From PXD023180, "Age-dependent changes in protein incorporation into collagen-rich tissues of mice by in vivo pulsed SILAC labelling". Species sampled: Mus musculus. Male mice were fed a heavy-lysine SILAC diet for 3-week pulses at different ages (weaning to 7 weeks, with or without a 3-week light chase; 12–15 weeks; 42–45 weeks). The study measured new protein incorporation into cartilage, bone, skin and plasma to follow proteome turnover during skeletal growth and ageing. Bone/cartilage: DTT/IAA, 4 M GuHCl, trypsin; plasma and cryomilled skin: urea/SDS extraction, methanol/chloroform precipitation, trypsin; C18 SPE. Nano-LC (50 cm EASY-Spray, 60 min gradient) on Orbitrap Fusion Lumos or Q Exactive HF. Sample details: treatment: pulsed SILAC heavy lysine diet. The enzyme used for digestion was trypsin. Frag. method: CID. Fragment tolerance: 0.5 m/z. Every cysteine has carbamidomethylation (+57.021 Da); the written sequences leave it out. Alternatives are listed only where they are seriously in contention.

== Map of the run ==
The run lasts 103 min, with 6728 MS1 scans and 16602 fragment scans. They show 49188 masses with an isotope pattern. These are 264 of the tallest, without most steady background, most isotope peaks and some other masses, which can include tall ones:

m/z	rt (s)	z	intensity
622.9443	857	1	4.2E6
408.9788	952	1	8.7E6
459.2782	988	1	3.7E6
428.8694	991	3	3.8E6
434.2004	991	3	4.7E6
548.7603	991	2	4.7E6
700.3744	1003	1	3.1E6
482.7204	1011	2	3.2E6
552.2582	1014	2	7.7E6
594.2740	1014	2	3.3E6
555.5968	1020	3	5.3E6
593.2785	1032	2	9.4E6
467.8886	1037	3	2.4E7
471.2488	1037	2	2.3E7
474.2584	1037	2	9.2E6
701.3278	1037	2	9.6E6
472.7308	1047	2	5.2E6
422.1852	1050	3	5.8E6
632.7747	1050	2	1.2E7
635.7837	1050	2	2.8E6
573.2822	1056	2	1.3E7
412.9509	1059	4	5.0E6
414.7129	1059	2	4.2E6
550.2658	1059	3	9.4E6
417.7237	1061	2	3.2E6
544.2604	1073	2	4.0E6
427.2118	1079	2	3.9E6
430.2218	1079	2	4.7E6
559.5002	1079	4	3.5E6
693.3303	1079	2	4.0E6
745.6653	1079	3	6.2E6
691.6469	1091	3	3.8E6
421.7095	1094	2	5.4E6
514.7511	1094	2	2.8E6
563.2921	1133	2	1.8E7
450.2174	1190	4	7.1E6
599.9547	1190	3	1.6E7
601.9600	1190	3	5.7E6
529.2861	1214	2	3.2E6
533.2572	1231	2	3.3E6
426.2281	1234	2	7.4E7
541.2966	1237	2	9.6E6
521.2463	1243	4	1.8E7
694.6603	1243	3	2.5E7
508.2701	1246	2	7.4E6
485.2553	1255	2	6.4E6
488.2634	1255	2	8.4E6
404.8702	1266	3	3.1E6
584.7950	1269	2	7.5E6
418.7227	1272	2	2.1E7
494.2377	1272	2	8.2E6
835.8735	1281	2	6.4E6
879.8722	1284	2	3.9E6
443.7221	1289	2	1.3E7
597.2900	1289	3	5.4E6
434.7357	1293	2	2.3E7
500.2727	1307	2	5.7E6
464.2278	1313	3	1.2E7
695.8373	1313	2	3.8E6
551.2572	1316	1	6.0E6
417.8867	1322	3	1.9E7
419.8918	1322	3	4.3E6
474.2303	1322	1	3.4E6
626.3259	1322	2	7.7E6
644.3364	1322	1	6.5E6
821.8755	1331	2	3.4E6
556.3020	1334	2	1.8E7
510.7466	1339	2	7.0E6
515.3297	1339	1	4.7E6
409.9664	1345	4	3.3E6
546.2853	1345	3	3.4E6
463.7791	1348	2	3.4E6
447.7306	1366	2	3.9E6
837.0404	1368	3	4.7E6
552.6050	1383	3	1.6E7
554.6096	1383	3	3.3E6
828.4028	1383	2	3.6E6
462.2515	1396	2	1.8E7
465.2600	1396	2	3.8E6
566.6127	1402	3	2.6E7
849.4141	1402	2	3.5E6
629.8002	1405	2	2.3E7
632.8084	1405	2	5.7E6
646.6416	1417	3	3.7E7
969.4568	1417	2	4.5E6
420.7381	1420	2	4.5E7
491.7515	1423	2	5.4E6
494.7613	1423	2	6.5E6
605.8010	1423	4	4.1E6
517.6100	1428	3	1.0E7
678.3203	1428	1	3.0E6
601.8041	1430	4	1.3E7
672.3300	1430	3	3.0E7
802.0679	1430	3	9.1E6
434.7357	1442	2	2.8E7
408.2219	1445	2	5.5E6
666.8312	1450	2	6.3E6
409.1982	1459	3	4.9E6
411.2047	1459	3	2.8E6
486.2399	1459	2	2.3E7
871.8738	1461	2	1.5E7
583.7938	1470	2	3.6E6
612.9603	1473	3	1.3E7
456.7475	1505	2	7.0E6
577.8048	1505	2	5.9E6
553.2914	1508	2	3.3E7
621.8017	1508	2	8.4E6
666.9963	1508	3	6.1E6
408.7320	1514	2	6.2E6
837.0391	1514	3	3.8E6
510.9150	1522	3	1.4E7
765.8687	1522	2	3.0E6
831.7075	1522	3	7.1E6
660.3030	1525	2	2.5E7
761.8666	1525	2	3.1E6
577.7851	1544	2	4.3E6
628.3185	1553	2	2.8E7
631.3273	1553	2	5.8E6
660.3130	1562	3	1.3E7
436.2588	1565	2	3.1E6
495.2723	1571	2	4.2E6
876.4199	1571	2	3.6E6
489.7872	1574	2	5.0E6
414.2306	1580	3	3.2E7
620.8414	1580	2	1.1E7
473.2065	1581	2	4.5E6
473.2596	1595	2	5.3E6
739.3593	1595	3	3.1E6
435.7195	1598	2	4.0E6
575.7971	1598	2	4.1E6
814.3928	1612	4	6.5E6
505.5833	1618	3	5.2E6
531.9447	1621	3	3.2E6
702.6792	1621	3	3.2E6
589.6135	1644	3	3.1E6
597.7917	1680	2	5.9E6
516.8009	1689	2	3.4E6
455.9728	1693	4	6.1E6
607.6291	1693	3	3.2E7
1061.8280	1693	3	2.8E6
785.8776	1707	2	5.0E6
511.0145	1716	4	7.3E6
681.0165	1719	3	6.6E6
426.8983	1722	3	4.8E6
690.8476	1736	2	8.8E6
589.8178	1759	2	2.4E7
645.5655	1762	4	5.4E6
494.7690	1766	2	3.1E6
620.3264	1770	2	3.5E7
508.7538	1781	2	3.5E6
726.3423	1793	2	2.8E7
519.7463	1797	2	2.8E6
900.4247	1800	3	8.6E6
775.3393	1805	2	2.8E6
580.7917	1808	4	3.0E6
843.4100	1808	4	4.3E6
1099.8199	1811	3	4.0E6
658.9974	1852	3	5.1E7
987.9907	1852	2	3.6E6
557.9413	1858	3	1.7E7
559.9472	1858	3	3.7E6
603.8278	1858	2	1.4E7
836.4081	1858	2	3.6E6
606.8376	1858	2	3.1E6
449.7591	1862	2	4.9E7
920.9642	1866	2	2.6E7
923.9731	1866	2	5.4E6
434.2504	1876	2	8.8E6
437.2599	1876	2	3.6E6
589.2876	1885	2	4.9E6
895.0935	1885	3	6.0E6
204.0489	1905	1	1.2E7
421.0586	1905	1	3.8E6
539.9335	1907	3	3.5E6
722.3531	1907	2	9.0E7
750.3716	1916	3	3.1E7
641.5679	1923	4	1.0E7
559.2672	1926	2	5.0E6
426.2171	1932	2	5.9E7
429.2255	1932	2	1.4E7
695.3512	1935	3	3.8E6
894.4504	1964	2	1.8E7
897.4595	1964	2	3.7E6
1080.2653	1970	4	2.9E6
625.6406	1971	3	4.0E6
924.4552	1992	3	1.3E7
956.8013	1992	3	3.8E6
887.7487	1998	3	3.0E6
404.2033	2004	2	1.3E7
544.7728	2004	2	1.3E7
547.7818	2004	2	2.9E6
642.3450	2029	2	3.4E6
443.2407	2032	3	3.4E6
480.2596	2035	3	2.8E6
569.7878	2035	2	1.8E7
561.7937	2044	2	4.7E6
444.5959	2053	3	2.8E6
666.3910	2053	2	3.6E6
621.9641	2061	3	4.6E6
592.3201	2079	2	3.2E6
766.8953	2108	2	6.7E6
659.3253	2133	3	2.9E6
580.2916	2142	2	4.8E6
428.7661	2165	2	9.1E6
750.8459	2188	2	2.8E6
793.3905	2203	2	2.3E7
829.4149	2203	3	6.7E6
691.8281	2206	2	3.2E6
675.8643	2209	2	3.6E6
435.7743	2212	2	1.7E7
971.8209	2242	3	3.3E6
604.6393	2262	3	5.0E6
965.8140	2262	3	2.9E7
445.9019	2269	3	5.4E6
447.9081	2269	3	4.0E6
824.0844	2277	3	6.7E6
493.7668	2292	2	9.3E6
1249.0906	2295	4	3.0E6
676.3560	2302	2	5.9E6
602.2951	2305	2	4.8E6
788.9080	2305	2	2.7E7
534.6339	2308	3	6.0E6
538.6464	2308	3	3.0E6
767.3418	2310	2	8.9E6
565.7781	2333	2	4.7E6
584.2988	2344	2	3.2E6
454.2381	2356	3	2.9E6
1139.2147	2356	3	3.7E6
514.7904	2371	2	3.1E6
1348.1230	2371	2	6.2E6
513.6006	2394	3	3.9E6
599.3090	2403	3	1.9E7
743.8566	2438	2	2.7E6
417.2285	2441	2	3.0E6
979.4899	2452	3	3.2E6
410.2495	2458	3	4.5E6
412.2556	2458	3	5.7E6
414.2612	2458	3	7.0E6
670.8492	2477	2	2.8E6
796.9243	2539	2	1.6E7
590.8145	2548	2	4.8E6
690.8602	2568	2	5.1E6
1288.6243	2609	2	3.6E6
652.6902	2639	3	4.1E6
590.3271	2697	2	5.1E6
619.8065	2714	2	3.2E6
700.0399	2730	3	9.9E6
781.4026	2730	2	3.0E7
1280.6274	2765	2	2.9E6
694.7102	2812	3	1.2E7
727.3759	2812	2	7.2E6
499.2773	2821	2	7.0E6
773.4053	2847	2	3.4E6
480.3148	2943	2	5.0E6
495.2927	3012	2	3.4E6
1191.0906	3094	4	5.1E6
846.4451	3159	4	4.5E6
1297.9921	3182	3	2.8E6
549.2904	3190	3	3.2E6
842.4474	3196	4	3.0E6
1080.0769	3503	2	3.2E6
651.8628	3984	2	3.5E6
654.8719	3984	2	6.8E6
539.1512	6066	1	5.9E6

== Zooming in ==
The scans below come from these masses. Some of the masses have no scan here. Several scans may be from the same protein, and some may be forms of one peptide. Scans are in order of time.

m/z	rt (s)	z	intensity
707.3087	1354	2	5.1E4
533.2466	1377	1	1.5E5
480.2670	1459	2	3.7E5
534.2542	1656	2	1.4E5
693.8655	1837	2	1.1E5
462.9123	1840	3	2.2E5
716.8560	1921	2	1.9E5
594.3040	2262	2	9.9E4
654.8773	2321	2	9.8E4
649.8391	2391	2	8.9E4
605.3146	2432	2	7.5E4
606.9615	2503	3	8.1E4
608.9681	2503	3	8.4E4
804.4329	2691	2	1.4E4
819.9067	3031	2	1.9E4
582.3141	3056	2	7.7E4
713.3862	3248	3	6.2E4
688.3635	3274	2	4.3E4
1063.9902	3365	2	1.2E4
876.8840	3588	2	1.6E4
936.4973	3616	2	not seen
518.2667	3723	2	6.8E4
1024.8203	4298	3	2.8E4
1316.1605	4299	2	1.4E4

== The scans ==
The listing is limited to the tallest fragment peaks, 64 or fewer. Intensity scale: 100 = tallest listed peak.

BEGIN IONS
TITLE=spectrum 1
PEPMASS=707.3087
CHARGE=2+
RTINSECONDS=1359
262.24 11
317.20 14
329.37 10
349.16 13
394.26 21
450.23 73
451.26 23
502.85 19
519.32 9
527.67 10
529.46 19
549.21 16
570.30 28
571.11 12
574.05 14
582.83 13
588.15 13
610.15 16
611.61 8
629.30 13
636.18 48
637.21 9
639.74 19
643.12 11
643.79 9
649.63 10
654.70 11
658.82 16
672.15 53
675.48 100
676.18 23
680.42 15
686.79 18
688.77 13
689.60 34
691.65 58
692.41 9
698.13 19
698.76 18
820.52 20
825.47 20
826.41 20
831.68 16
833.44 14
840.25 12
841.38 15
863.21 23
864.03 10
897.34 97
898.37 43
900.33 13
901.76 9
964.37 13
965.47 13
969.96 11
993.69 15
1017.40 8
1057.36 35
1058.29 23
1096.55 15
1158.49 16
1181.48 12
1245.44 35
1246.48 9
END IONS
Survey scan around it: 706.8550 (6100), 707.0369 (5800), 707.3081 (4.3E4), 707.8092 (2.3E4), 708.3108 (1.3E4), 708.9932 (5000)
Peak identities: 897.34 is y9, 450.23 is y4, 672.15 is y13++, 636.18 is y6, 898.37 is y9 13C, 1245.44 is y12, 1057.36 is y10, 451.26 is y4 13C, 1058.29 is y10 13C, 698.13 is parent-H2O++, 1158.49 is y11, 549.21 is y5, 574.05 is b6, 964.37 is b10, 349.16 is y3, 840.25 is y8, 637.21 is y6 13C, 1246.48 is y12 13C
Proposed peptide: APSTCGGM[Oxidation]SVTSSR (confidence 0.99)

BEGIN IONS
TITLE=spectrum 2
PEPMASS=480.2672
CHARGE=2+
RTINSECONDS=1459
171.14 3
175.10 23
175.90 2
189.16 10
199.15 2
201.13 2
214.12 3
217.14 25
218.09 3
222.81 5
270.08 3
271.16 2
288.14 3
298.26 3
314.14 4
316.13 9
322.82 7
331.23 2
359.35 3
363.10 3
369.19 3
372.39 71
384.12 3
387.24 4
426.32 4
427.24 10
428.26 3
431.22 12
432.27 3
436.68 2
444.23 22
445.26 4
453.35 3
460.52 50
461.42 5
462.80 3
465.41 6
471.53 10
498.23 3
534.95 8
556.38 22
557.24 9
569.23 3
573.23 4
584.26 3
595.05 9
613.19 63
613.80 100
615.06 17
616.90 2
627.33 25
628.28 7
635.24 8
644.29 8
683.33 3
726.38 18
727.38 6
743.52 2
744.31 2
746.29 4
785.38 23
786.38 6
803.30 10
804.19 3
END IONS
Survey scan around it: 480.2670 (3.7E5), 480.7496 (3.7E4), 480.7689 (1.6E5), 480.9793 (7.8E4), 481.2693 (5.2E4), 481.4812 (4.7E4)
Peak identities: 372.39 is y6++, 627.33 is y5-NH3, 217.14 is b2, 175.10 is y1, 785.38 is b7, 556.38 is y4-NH3, 444.23 is y3, 726.38 is y6-NH3, 471.53 is parent-H2O++, 189.16 is a2, 427.24 is y3-NH3, 557.24 is y4-NH3 13C, 316.13 is b3, 644.29 is y5, 628.28 is y5-NH3 13C, 786.38 is b7 13C, 727.38 is y6-NH3 13C, 387.24 is b4, 573.23 is y4, 426.32 is y3-H2O, 445.26 is y3 13C, 288.14 is a3, 498.23 is b5-H2O, 369.19 is b4-H2O, 428.26 is y3-NH3 13C, 331.23 is y2, 743.52 is y6
Proposed peptide: SEVAELRR (confidence 0.99)

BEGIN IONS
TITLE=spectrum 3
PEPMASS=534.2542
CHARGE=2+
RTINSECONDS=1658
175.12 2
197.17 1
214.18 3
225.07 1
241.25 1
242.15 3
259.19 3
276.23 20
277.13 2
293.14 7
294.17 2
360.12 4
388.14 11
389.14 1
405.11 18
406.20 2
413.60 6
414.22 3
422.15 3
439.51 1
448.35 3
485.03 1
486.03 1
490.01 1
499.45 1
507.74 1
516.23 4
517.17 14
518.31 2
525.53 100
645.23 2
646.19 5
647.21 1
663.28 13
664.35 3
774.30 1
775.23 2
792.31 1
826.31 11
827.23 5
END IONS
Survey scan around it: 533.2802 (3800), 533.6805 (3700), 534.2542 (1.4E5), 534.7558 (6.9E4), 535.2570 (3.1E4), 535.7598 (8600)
Peak identities: 525.53 is parent-H2O++, 276.23 is y2, 405.11 is y3 or b3, 517.17 is b4-NH3 or y4-NH3, 663.28 is y5 or b5, 826.31 is y6, 388.14 is b3-NH3 or y3-NH3, 413.60 is y6++, 827.23 is y6 13C, 214.18 is a2, 242.15 is b2, 175.12 is y1, 775.23 is b6-NH3, 792.31 is b6, 774.30 is b6-H2O, 225.07 is b2-NH3
Proposed peptide: QLYEEETR (confidence 0.98)

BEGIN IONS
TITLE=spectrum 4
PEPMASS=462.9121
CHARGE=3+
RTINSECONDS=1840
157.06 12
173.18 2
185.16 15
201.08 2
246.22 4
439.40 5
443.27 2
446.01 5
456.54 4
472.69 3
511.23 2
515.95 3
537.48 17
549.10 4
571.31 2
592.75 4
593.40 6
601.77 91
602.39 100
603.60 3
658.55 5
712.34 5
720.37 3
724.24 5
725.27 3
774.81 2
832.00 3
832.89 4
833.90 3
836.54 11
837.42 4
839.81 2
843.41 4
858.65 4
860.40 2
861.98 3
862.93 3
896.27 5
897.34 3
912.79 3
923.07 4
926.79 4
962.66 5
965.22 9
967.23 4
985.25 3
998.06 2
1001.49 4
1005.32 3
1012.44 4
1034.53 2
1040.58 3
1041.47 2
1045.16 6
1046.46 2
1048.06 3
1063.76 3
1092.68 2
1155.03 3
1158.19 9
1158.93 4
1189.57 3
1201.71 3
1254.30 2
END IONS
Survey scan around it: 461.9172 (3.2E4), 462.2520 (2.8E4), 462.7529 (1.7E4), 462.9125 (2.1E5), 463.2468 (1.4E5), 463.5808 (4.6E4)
Peak identities: 601.77 is y10++, 537.48 is y9++, 185.16 is b2, 157.06 is a2, 658.55 is y11++, 246.22 is y2, 1012.44 is b9, 472.69 is y8++, 571.31 is b10++, 443.27 is b4
Proposed peptide: ALEEANRDLEVK (confidence 0.99)

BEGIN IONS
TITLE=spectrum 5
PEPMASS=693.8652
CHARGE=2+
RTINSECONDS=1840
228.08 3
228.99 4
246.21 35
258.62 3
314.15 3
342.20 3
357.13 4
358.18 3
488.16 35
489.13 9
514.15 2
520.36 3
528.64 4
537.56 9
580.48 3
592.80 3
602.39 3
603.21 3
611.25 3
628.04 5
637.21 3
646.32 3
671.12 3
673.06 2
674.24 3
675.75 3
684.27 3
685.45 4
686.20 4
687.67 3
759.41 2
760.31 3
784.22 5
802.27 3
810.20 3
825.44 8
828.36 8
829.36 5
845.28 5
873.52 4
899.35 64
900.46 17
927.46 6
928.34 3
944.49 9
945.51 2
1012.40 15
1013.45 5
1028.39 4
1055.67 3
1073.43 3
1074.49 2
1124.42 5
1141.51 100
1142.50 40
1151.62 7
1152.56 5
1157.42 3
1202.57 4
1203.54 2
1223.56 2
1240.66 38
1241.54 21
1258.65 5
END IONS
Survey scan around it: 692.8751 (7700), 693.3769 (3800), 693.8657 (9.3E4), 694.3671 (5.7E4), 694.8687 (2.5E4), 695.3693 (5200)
Same neutral mass as scan 4, at another charge and at about the same time. Recurring here: that scan's b9, y2 and y9++.
Peak identities: 1141.51 is b10, 899.35 is b8, 1142.50 is b10 13C, 1240.66 is b11, 246.21 is y2, 488.16 is y4, 1241.54 is b11 13C, 900.46 is b8 13C, 1012.40 is b9, 537.56 is y9++, 489.13 is y4 13C, 944.49 is y8, 927.46 is y8-NH3, 1124.42 is b10-NH3, 784.22 is b7, 1013.45 is b9 13C, 357.13 is y3-H2O, 1202.57 is y10, 873.52 is y7, 603.21 is y5, 1073.43 is y9, 928.34 is y8-NH3 13C, 228.08 is y2-H2O, 314.15 is b3, 611.25 is b6-NH3, 1223.56 is b11-NH3, 759.41 is y6, 945.51 is y8 13C, 514.15 is b5, 1203.54 is y10 13C, 1074.49 is y9 13C
Proposed peptide: ALEEANRDLEVK (confidence 0.99)

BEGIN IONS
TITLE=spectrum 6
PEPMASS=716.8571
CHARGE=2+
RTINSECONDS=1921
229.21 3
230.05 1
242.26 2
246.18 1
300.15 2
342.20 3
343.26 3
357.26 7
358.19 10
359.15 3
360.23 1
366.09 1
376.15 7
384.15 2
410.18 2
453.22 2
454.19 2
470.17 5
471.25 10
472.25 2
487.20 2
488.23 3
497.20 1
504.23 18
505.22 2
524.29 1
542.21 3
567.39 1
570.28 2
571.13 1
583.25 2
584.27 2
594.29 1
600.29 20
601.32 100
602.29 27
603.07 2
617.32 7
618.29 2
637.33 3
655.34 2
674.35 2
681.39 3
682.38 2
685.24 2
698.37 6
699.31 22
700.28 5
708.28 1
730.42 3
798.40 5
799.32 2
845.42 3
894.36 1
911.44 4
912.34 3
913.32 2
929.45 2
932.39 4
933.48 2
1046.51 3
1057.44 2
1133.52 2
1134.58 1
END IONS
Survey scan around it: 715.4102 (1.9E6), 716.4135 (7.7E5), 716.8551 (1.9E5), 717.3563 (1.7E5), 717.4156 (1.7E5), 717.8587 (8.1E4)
Peak identities: 600.29 is y5-NH3, 504.23 is y4, 358.19 is y3-H2O, 617.32 is y5, 376.15 is y3, 798.40 is b8-H2O, 932.39 is y8, 911.44 is b9-H2O, 229.21 is b2, 845.42 is y7, 730.42 is y6, 1046.51 is y9, 505.22 is y4 13C, 570.28 is b6-H2O, 685.24 is b7-H2O, 1133.52 is y10, 618.29 is y5 13C, 929.45 is b9, 933.48 is y8 13C, 1134.58 is y10 13C
Proposed peptide: EVASNSDLIQSNR (confidence 0.99)

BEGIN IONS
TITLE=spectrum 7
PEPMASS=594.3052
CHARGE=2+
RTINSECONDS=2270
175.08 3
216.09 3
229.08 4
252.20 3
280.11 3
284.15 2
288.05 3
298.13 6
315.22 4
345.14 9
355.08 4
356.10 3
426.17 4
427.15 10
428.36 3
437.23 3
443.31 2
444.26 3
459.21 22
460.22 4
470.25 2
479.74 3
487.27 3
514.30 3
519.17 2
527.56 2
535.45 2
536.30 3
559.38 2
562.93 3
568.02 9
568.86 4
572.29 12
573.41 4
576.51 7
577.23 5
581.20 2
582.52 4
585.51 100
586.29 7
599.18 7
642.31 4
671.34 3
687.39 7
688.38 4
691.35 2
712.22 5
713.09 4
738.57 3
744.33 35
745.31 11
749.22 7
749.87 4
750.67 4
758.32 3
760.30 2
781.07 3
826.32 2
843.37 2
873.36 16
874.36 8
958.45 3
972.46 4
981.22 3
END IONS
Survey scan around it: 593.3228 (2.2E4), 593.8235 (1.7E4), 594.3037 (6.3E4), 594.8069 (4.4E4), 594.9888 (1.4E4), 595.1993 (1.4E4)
Peak identities: 585.51 is parent-H2O++, 744.33 is y7, 459.21 is y4, 873.36 is y8, 572.29 is y5, 745.31 is y7 13C, 427.15 is b4-NH3, 345.14 is y3, 874.36 is y8 13C, 687.39 is y6, 599.18 is b6-NH3, 298.13 is b3-NH3, 712.22 is b7-NH3, 573.41 is y5 13C, 460.22 is y4 13C, 315.22 is b3, 426.17 is b4-H2O, 972.46 is y9, 688.38 is y6 13C, 216.09 is b2, 444.26 is b4, 175.08 is y1, 843.37 is b8, 826.32 is b8-NH3
Proposed peptide: QSVEGDINGLR (confidence 0.99)

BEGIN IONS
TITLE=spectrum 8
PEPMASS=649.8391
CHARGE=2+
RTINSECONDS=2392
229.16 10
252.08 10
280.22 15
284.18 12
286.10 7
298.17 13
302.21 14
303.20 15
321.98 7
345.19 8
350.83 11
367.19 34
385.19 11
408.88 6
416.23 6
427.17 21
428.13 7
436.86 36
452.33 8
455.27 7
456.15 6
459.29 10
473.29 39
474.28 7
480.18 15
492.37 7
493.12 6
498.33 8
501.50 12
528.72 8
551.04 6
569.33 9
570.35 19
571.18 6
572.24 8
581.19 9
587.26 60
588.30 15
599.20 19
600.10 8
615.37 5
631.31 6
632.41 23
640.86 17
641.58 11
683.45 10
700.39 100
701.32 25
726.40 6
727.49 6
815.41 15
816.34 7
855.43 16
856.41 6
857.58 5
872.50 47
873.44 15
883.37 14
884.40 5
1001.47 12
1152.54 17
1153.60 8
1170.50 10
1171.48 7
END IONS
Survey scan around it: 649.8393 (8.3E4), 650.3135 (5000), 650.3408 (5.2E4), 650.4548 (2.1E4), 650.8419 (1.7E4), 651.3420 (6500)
Peak identities: 700.39 is y6, 587.26 is y5, 872.50 is y8, 473.29 is y4, 436.86 is y8++, 701.32 is y6 13C, 427.17 is b4, 570.35 is y5-NH3, 599.20 is b6, 1152.54 is b11, 640.86 is parent-H2O++, 855.43 is y8-NH3, 815.41 is y7, 303.20 is y2, 873.44 is y8 13C, 280.22 is b3-H2O, 588.30 is y5 13C, 883.37 is b9, 298.17 is b3, 1001.47 is y9, 501.50 is y9++, 350.83 is y6++, 569.33 is y5-H2O, 581.19 is b6-H2O, 1153.60 is b11 13C, 600.10 is b6 13C, 455.27 is y4-H2O, 816.34 is y7 13C, 428.13 is b4 13C, 492.37 is y9-H2O++, 474.28 is y4 13C, 286.10 is y2-NH3, 416.23 is y3, 856.41 is y8-NH3 13C, 884.40 is b9 13C
Proposed peptide: [Gln->pyro-Glu]-QSVEGDINGLRK (confidence 0.99)

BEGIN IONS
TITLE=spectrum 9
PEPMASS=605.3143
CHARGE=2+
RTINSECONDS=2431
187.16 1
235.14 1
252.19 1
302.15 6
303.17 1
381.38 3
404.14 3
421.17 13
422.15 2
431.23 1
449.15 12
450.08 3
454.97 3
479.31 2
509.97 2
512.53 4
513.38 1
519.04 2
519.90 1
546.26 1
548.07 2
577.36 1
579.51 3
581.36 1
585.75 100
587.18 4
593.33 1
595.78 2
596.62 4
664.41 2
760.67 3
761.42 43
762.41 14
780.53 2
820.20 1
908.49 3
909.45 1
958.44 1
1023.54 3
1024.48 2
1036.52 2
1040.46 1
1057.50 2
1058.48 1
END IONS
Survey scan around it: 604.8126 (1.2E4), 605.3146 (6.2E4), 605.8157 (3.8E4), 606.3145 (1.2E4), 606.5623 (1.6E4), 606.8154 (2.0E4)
Peak identities: 761.42 is y7, 762.41 is y7 13C, 421.17 is a4, 449.15 is b4, 302.15 is b3, 512.53 is y9++, 908.49 is y8, 1023.54 is y9, 381.38 is y7++, 454.97 is y8++, 450.08 is b4 13C, 1024.48 is y9 13C, 664.41 is y6, 479.31 is y4, 1057.50 is b10, 909.45 is y8 13C, 1058.48 is b10 13C, 958.44 is b9, 252.19 is y2
Proposed peptide: GEDFPANNIVK[Label:13C(6)] (confidence 0.99)

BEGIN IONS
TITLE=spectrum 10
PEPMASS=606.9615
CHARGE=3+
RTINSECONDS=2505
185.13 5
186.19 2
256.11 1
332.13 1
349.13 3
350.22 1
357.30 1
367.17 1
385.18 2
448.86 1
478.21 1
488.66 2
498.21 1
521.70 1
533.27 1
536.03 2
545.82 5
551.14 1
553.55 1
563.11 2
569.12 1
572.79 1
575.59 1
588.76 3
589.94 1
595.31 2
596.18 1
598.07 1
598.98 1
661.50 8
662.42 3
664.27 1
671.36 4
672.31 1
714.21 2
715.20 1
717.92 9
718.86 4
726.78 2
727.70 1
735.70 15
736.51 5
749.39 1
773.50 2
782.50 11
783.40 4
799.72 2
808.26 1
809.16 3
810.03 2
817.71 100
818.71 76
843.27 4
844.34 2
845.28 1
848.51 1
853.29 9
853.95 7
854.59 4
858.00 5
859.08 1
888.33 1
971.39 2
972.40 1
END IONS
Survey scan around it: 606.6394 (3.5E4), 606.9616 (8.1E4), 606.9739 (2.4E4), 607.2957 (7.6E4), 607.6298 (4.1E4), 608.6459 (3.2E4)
Peak identities: 817.71 is y14++, 782.50 is y13++, 717.92 is y12++ or b13-H2O++, 853.29 is y15++, 661.50 is y11++, 545.82 is y14+++, 185.13 is b2, 843.27 is y7, 349.13 is y3-H2O, 971.39 is y8, 385.18 is b4, 844.34 is y7 13C, 972.40 is y8 13C
Proposed peptide: LAAELNHVQESMEGYK (confidence 0.50) or LAAELNHVQEAM[Oxidation]EGYK (confidence 0.50)
More than one sequence is compatible with the scan.

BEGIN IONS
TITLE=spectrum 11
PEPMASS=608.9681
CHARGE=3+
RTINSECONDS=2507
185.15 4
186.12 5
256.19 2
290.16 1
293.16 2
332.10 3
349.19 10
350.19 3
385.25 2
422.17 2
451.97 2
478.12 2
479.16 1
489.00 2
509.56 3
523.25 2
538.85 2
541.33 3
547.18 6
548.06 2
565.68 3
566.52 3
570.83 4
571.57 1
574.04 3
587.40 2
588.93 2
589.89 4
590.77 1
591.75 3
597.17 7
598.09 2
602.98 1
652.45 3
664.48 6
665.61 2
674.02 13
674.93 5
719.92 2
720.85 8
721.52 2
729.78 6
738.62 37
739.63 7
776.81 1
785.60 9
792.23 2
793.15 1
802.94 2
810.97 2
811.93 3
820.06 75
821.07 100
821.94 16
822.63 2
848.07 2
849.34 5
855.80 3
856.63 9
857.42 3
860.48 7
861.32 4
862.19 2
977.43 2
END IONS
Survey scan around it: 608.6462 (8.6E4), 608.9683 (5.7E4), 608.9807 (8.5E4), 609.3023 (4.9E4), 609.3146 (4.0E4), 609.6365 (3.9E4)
Peak identities: 821.07 is y14++, 785.60 is y13++, 856.63 is y15++, 720.85 is y12++, 664.48 is y11++, 849.34 is y7, 185.15 is b2, 977.43 is y8
Proposed peptide: LAAELNHVQESMEGYK[Label:13C(6)] (confidence 0.99)

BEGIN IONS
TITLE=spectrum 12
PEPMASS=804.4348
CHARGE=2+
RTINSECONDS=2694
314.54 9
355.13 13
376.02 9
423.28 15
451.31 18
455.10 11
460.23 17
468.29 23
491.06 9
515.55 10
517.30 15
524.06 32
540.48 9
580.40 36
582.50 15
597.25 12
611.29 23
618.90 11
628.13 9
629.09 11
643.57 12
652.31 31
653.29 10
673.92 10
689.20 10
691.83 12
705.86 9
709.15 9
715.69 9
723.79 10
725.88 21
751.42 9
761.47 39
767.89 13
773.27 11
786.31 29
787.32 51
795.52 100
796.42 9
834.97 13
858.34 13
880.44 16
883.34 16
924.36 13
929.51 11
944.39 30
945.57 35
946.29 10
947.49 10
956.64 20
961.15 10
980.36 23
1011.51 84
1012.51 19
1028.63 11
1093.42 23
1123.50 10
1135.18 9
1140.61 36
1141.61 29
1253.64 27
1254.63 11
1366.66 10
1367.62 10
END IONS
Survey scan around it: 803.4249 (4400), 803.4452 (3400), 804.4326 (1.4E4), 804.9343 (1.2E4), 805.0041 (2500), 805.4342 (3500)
Peak identities: 795.52 is parent-H2O++, 1011.51 is y9, 580.40 is b5-NH3, 1140.61 is y10 or b10, 1253.64 is y11, 468.29 is y4 or b4, 1012.51 is y9 13C, 451.31 is b4-NH3, 924.36 is y8, 355.13 is b3, 597.25 is b5, 1254.63 is y11 13C, 1123.50 is y10-NH3, 1366.66 is y12 or b12-H2O, 796.42 is y7
Proposed peptide: QLLLESQSQLDEAK[Label:13C(6)] (confidence 0.99)

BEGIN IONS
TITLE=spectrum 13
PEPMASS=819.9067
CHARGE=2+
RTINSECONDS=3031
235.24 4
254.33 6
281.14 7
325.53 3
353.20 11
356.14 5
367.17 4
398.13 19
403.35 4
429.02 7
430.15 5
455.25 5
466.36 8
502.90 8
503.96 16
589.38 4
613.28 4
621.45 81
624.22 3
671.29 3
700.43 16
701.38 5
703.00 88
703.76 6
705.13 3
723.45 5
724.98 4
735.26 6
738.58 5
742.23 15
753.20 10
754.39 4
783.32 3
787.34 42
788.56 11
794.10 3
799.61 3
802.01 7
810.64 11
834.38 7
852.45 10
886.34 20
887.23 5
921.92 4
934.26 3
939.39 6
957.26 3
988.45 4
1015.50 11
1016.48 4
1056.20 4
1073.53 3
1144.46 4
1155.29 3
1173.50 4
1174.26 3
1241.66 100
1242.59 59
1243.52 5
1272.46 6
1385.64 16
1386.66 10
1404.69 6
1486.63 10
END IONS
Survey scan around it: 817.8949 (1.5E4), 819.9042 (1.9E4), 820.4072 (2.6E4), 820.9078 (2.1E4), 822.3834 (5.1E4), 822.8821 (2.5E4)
Peak identities: 1241.66 is y11, 703.00 is y12++, 621.45 is y11++, 1242.59 is y11 13C, 787.34 is y7, 886.34 is y8, 398.13 is b3, 1385.64 is b12, 700.43 is y6, 1015.50 is y9, 810.64 is parent-H2O++, 753.20 is b6, 852.45 is b7, 1386.66 is b12 13C, 1486.63 is b13, 466.36 is y4, 834.38 is b7-H2O, 1272.46 is b11, 939.39 is b8, 735.26 is b6-H2O, 254.33 is y2, 1404.69 is y12, 701.38 is y6 13C, 887.23 is y8 13C, 1016.48 is y9 13C, 367.17 is y3, 1173.50 is b10, 613.28 is y5, 754.39 is b6 13C, 1144.46 is y10, 235.24 is b2, 1155.29 is b10-H2O, 624.22 is b5
Proposed peptide: SFYPEEVSSM[Oxidation]VLTK[Label:13C(6)] (confidence 0.99)

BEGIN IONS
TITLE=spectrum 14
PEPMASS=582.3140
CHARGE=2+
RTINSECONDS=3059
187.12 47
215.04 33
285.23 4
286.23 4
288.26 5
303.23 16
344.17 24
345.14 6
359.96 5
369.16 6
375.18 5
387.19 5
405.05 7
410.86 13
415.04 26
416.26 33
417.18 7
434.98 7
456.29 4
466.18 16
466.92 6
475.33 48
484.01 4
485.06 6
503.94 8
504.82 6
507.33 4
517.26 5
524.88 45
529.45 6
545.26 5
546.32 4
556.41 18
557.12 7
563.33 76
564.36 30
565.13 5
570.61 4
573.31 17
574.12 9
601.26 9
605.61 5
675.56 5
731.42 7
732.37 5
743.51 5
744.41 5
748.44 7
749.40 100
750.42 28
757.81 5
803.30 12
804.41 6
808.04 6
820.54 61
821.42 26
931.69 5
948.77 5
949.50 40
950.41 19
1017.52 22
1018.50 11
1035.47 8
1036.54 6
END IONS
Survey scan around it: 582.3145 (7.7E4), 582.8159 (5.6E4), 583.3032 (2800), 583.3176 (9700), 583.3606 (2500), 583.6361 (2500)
Peak identities: 749.40 is y5, 563.33 is y4, 820.54 is y6, 475.33 is y7++, 187.12 is a2, 524.88 is y8++, 949.50 is y7, 416.26 is y3, 215.04 is b2, 564.36 is y4 13C, 750.42 is y5 13C, 415.04 is b4, 821.42 is y6 13C, 344.17 is b3, 1017.52 is b8, 950.41 is y7 13C, 573.31 is parent-H2O++, 303.23 is y2, 410.86 is y6++, 1018.50 is b8 13C, 601.26 is b5, 748.44 is b6, 417.18 is y3 13C, 375.18 is y5++, 387.19 is a4, 285.23 is y2-H2O
Proposed peptide: DVEAWFLRK (confidence 0.99)

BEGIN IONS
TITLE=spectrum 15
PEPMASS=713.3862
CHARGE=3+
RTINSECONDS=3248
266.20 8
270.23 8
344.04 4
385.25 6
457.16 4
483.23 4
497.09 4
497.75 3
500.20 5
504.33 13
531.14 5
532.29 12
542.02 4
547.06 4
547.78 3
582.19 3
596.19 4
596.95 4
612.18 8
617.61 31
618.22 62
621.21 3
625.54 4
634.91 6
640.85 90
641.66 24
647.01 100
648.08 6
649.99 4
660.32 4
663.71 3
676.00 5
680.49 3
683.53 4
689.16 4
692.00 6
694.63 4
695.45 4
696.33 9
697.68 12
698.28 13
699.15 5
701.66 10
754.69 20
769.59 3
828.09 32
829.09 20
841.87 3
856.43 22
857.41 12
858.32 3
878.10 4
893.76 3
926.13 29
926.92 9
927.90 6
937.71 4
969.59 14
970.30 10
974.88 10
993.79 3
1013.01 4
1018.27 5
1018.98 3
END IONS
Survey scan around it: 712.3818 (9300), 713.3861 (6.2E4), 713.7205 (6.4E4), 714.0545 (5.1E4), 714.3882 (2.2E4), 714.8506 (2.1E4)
Peak identities: 647.01 is y17+++ or y11++, 640.85 is y17-H2O+++, 828.09 is y14++, 617.61 is y16+++, 926.13 is y16++, 856.43 is y7, 754.69 is y13++, 969.59 is y17++, 698.28 is y12++, 857.41 is y7 13C, 532.29 is y4, 270.23 is b3-H2O, 385.25 is b4, 1013.01 is y18++, 660.32 is y5
Proposed peptide: LSSPVM[Oxidation]LTSNVHPVQLPFR (confidence 0.99)

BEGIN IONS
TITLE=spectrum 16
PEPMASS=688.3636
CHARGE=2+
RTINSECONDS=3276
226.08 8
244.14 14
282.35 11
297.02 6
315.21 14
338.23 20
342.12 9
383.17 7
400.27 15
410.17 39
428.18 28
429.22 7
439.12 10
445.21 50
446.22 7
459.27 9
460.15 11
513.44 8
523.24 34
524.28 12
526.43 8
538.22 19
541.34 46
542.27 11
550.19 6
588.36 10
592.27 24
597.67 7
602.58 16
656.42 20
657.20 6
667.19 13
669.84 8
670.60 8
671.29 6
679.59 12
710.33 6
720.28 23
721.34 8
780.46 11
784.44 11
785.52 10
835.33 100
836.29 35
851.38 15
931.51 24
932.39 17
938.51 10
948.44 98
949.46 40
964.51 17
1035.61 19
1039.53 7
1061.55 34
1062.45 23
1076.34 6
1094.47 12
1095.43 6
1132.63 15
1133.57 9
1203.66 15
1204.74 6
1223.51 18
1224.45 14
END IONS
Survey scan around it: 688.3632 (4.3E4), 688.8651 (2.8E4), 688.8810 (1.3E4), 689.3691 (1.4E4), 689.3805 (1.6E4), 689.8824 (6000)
Peak identities: 835.33 is y6, 948.44 is y7, 445.21 is y3, 541.34 is b6, 949.46 is y7 13C, 410.17 is b5-H2O, 836.29 is y6 13C, 1061.55 is y8, 523.24 is b6-H2O, 428.18 is b5, 931.51 is b9, 592.27 is y4, 720.28 is y5, 1062.45 is y8 13C, 656.42 is b7, 1223.51 is b11, 932.39 is b9 13C, 602.58 is y10++, 1203.66 is y10, 400.27 is a5, 1132.63 is y9, 244.14 is b3, 1224.45 is b11 13C, 315.21 is b4, 679.59 is parent-H2O++, 1094.47 is b10, 524.28 is b6-H2O 13C, 784.44 is b8, 542.27 is b6 13C, 1133.57 is y9 13C, 721.34 is y5 13C, 226.08 is b3-H2O, 446.22 is y3 13C, 429.22 is b5 13C, 1204.74 is y10 13C, 297.02 is b4-H2O, 1095.43 is b10 13C
Proposed peptide: TAAALLDQFYEK[Label:13C(6)] (confidence 0.99)

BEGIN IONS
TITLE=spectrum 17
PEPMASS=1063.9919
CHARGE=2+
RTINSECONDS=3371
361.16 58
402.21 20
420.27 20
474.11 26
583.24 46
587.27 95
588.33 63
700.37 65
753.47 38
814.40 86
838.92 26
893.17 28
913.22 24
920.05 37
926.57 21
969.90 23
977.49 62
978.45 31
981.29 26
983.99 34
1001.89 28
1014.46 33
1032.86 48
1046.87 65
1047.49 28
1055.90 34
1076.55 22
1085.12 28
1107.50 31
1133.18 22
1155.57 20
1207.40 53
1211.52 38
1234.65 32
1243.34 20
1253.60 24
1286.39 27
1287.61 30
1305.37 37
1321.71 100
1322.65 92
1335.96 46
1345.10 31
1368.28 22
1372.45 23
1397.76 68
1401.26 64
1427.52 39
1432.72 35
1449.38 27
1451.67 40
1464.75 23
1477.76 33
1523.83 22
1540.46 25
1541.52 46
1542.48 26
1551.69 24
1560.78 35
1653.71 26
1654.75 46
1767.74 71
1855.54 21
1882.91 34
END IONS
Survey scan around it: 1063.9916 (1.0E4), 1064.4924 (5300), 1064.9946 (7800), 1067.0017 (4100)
Peak identities: 1321.71 is y11, 587.27 is y5, 1322.65 is y11 13C, 814.40 is y7, 700.37 is y6, 977.49 is y8, 361.16 is y3, 1427.52 is b11, 1055.90 is parent-NH3++, 983.99 is y16++, 1234.65 is y10, 978.45 is y8 13C, 893.17 is b7, 474.11 is y4, 1653.71 is b13, 1540.46 is b12
Proposed peptide: CEMEQQSQEYNILLDVK (confidence 0.99)

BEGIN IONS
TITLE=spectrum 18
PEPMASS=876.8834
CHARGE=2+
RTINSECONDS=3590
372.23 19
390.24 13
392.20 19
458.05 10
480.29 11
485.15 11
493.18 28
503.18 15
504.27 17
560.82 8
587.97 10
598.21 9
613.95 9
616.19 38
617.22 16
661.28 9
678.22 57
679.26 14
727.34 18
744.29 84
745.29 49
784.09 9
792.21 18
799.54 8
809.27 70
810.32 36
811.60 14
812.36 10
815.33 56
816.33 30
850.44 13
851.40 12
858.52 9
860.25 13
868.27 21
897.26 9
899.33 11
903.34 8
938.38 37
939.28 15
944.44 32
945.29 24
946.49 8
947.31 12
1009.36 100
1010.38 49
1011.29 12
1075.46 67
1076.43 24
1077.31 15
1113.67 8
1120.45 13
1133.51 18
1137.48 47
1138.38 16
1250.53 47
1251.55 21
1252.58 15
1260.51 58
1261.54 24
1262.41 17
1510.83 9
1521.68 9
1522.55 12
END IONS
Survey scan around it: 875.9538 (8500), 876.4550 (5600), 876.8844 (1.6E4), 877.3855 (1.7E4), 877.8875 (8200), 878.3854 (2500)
Peak identities: 1009.36 is y9, 744.29 is b6, 809.27 is y7, 1075.46 is b9, 1260.51 is b11, 678.22 is y6, 815.33 is b7, 745.29 is b6 13C, 1010.38 is y9 13C, 1250.53 is y11, 1137.48 is y10, 616.19 is b5, 938.38 is y8, 810.32 is y7 13C, 944.44 is b8, 816.33 is b7 13C, 493.18 is y4, 1261.54 is b11 13C, 1076.43 is b9 13C, 945.29 is b8 13C, 1251.55 is y11 13C, 392.20 is y3, 727.34 is b6-NH3, 1138.38 is y10 13C, 617.22 is b5 13C, 503.18 is b4, 939.28 is y8 13C, 679.26 is y6 13C, 1120.45 is y10-NH3, 390.24 is b3, 485.15 is b4-H2O, 1521.68 is b13, 598.21 is b5-H2O, 661.28 is y6-NH3
Proposed peptide: EEMILQAEMGQTCNV (confidence 0.99)

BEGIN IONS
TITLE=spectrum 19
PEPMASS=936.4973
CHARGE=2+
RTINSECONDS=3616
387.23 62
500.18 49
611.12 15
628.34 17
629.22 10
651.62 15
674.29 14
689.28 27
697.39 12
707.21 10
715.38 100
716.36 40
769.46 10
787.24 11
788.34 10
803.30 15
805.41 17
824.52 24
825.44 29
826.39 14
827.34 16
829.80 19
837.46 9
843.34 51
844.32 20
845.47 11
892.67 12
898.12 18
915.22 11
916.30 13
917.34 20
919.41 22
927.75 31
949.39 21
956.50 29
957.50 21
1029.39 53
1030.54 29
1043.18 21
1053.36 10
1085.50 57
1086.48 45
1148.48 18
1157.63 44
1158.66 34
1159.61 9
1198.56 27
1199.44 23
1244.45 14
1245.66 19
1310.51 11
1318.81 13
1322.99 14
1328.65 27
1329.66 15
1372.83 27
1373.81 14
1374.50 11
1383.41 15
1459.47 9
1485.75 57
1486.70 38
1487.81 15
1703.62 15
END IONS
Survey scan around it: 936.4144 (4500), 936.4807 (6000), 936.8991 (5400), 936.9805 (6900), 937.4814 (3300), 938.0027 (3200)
Peak identities: 715.38 is y6, 387.23 is y3, 1485.75 is b13, 1085.50 is y9, 1029.39 is b9, 843.34 is y7, 500.18 is y4, 1086.48 is y9 13C, 1157.63 is b10, 716.36 is y6 13C, 1486.70 is b13 13C, 1158.66 is b10 13C, 927.75 is parent-H2O++, 956.50 is y8, 1030.54 is b9 13C, 825.44 is y7-H2O, 1198.56 is y10, 1372.83 is b12, 1199.44 is y10 13C, 957.50 is y8 13C, 844.32 is y7 13C, 628.34 is y5, 674.29 is b6, 1244.45 is b11, 1373.81 is b12 13C, 826.39 is y7-H2O 13C, 916.30 is b8, 697.39 is y6-H2O, 787.24 is b7, 769.46 is b7-H2O
Proposed peptide: VFQGLEIELQSQLSM[Oxidation]K[Label:13C(6)] (confidence 0.99)

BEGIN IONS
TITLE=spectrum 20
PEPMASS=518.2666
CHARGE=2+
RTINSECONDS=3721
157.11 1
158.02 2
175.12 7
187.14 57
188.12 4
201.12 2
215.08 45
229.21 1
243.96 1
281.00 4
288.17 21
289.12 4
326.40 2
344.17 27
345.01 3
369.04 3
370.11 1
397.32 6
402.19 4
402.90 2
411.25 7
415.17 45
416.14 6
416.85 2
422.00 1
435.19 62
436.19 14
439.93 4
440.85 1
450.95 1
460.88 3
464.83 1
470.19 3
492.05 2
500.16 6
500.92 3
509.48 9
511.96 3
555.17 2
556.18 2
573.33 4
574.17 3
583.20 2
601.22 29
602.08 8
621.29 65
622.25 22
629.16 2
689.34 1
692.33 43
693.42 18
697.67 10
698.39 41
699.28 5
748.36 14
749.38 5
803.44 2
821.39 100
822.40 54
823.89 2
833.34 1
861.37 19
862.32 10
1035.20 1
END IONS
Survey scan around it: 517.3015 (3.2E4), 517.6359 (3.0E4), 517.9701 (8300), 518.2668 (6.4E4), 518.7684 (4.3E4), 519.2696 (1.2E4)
Relative to scan 14, the neutral mass is about 128.09 Da lighter. Recurring here: scan 14's b2, b3, b4, b5 and b6. Shifted by that mass: scan 14's y2 to 175.12 (y1 here), y3 to 288.17 (y2 here), y4 to 435.19 (y3 here), y5 to 621.29 (y4 here), y6 to 692.33 (y5 here).
Peak identities: 821.39 is y6, 621.29 is y4, 435.19 is y3, 187.14 is a2, 822.40 is y6 13C, 215.08 is b2, 415.17 is b4, 692.33 is y5, 601.22 is b5, 344.17 is b3, 622.25 is y4 13C, 288.17 is y2, 861.37 is b7, 693.42 is y5 13C, 436.19 is y3 13C, 748.36 is b6, 862.32 is b7 13C, 509.48 is parent-H2O++, 602.08 is b5 13C, 175.12 is y1, 411.25 is y6++, 416.14 is b4 13C, 749.38 is b6 13C, 573.33 is a5, 402.19 is y6-H2O++, 460.88 is y7++, 803.44 is y6-H2O, 583.20 is b5-H2O, 157.11 is y1-H2O
Proposed peptide: DVEAWFLR (confidence 0.99)

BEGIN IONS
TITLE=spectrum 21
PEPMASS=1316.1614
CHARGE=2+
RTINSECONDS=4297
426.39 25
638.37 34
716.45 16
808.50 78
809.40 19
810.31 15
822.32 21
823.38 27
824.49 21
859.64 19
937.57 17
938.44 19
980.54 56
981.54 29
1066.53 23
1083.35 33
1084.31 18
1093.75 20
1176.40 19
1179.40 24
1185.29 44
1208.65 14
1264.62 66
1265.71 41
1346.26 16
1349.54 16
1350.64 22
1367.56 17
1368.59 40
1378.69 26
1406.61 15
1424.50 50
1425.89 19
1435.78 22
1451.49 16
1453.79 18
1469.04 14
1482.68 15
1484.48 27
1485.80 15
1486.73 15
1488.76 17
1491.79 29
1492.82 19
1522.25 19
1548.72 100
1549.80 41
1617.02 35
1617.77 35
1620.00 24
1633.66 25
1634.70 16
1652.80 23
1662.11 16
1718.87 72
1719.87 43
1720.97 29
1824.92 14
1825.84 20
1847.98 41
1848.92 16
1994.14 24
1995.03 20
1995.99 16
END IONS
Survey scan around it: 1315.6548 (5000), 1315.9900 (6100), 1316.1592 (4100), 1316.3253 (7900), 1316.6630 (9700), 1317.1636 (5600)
Peak identities: 1548.72 is y18, 808.50 is y8, 1718.87 is y20, 1264.62 is y14, 980.54 is y10, 1424.50 is b17, 1185.29 is y28++, 1719.87 is y20 13C, 1265.71 is y14 13C, 1549.80 is y18 13C, 638.37 is y6, 1083.35 is b12 or y26++, 981.54 is y10 13C, 1491.79 is y17, 426.39 is y4, 1633.66 is b20-H2O, 1179.40 is b14-H2O, 1994.14 is y23, 1995.03 is y23 13C, 1093.75 is y11, 1492.82 is y17 13C, 809.40 is y8 13C, 1367.56 is b16, 1662.11 is y19, 1349.54 is b16-H2O, 1634.70 is b20-H2O 13C, 1406.61 is b17-H2O
Proposed peptide: FDGFGGGFGAGLGGGLGGGIGDGLLVGSEK[Label:13C(6)] (confidence 0.90)

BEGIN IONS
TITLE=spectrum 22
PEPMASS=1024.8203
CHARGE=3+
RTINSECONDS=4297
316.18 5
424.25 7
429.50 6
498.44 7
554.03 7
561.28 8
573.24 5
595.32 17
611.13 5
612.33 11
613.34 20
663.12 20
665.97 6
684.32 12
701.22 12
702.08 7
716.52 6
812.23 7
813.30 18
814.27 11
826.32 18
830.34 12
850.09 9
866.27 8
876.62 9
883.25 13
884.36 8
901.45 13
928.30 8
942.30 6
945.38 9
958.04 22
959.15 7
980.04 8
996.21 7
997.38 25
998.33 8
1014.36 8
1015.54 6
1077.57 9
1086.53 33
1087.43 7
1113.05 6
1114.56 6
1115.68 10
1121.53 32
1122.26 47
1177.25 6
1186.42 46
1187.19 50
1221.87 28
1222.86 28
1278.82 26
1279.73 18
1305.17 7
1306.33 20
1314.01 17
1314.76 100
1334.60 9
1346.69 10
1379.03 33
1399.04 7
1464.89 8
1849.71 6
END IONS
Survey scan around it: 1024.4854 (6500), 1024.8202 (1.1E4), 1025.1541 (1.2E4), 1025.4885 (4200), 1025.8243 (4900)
Peak identities: 1186.42 is y19++, 1086.53 is y17++, 1379.03 is y23++, 1121.53 is y18++, 1221.87 is y20++, 1278.82 is y21++, 997.38 is b10-NH3, 613.34 is b6-NH3 or b12-H2O++, 663.12 is y5, 826.32 is y6, 813.30 is b8-NH3, 1314.01 is y22++, 901.45 is b9, 883.25 is b9-H2O, 701.22 is b7, 830.34 is b8, 684.32 is b7-NH3, 814.27 is b8-NH3 13C, 612.33 is y9++ or b6-H2O, 1115.68 is b11, 876.62 is y22+++, 1334.60 is b23++, 1014.36 is b10, 998.33 is b10-NH3 13C, 812.23 is b8-H2O, 1305.17 is y22-H2O++, 702.08 is b7 13C, 1015.54 is b10 13C, 1177.25 is y19-H2O++, 1114.56 is b20-H2O++, 316.18 is b3
Proposed peptide: SDLEANAEALTQETDFLRQLYEEETR at M+1 (confidence 0.90) or SDLEANAEALTQ[Deamidated]ETDFLRQLYEEETR (confidence 0.10)
The 1 Da shift has two readings: isotope or deamidation.

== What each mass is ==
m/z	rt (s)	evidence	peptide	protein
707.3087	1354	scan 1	APSTCGGM[Oxidation]SVTSSR	Krt16 (or a close relative)
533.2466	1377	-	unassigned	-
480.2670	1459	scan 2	SEVAELRR	Krt16 (or a close relative)
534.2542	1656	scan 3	QLYEEETR	Krt87 (or a close relative)
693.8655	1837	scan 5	ALEEANRDLEVK	Krt16 (or a close relative)
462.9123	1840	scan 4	ALEEANRDLEVK	Krt16 (or a close relative)
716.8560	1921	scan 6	EVASNSDLIQSNR	Krt16 (or a close relative)
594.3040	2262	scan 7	QSVEGDINGLR	Krt16 (or a close relative)
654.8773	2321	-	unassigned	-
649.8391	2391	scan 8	[Gln->pyro-Glu]-QSVEGDINGLRK	Krt16 (or a close relative)
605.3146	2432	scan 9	GEDFPANNIVK[Label:13C(6)]	Ssr1
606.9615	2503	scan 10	LAAELNHVQESMEGYK (only a guess)	Krt87 (or a close relative), if the peptide is right
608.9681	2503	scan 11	LAAELNHVQESMEGYK[Label:13C(6)]	Krt87 (or a close relative)
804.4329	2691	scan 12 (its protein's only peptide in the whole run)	QLLLESQSQLDEAK[Label:13C(6)]	Rrbp1 (rests on one peptide)
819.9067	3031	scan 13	SFYPEEVSSM[Oxidation]VLTK[Label:13C(6)]	Hspa8
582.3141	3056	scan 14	DVEAWFLRK	Krt16 (or a close relative)
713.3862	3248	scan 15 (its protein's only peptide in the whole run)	LSSPVM[Oxidation]LTSNVHPVQLPFR	Klk10 (rests on one peptide)
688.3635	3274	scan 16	TAAALLDQFYEK[Label:13C(6)]	Srpx
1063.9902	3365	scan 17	CEMEQQSQEYNILLDVK	Krt16 (or a close relative)
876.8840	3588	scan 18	EEMILQAEMGQTCNV	Srpx
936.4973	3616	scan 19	VFQGLEIELQSQLSM[Oxidation]K[Label:13C(6)]	Krt16 (or a close relative)
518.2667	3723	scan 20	DVEAWFLR	Krt16 (or a close relative)
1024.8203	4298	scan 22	SDLEANAEALTQETDFLRQLYEEETR at M+1	Krt87 (or a close relative)
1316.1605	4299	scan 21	FDGFGGGFGAGLGGGLGGGIGDGLLVGSEK[Label:13C(6)]	Krt16 (or a close relative)

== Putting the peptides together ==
- Scans 1, 2, 4, 5, 6, 7, 8, 14, 17, 19, 20 and 21: 11 peptides of Keratin, type I cytoskeletal 16 (Krt16, Q9Z2K1). These scans cover residues 38-51, 85-114, 133-144, 210-221, 299-307, 314-350 and 387-403 of its 469 residues.
- Scans 3, 11 and 22: 3 peptides of Keratin, type II cuticular 87 (Krt87, Q6IMF0). These scans cover residues 181-196 and 228-253 of its 495 residues. Scan 10 may belong here too.
- Scans 16 and 18: 2 peptides of Sushi-repeat-containing protein SRPX (Srpx, Q9R0M3). These scans cover residues 328-339 and 450-464 of its 464 residues.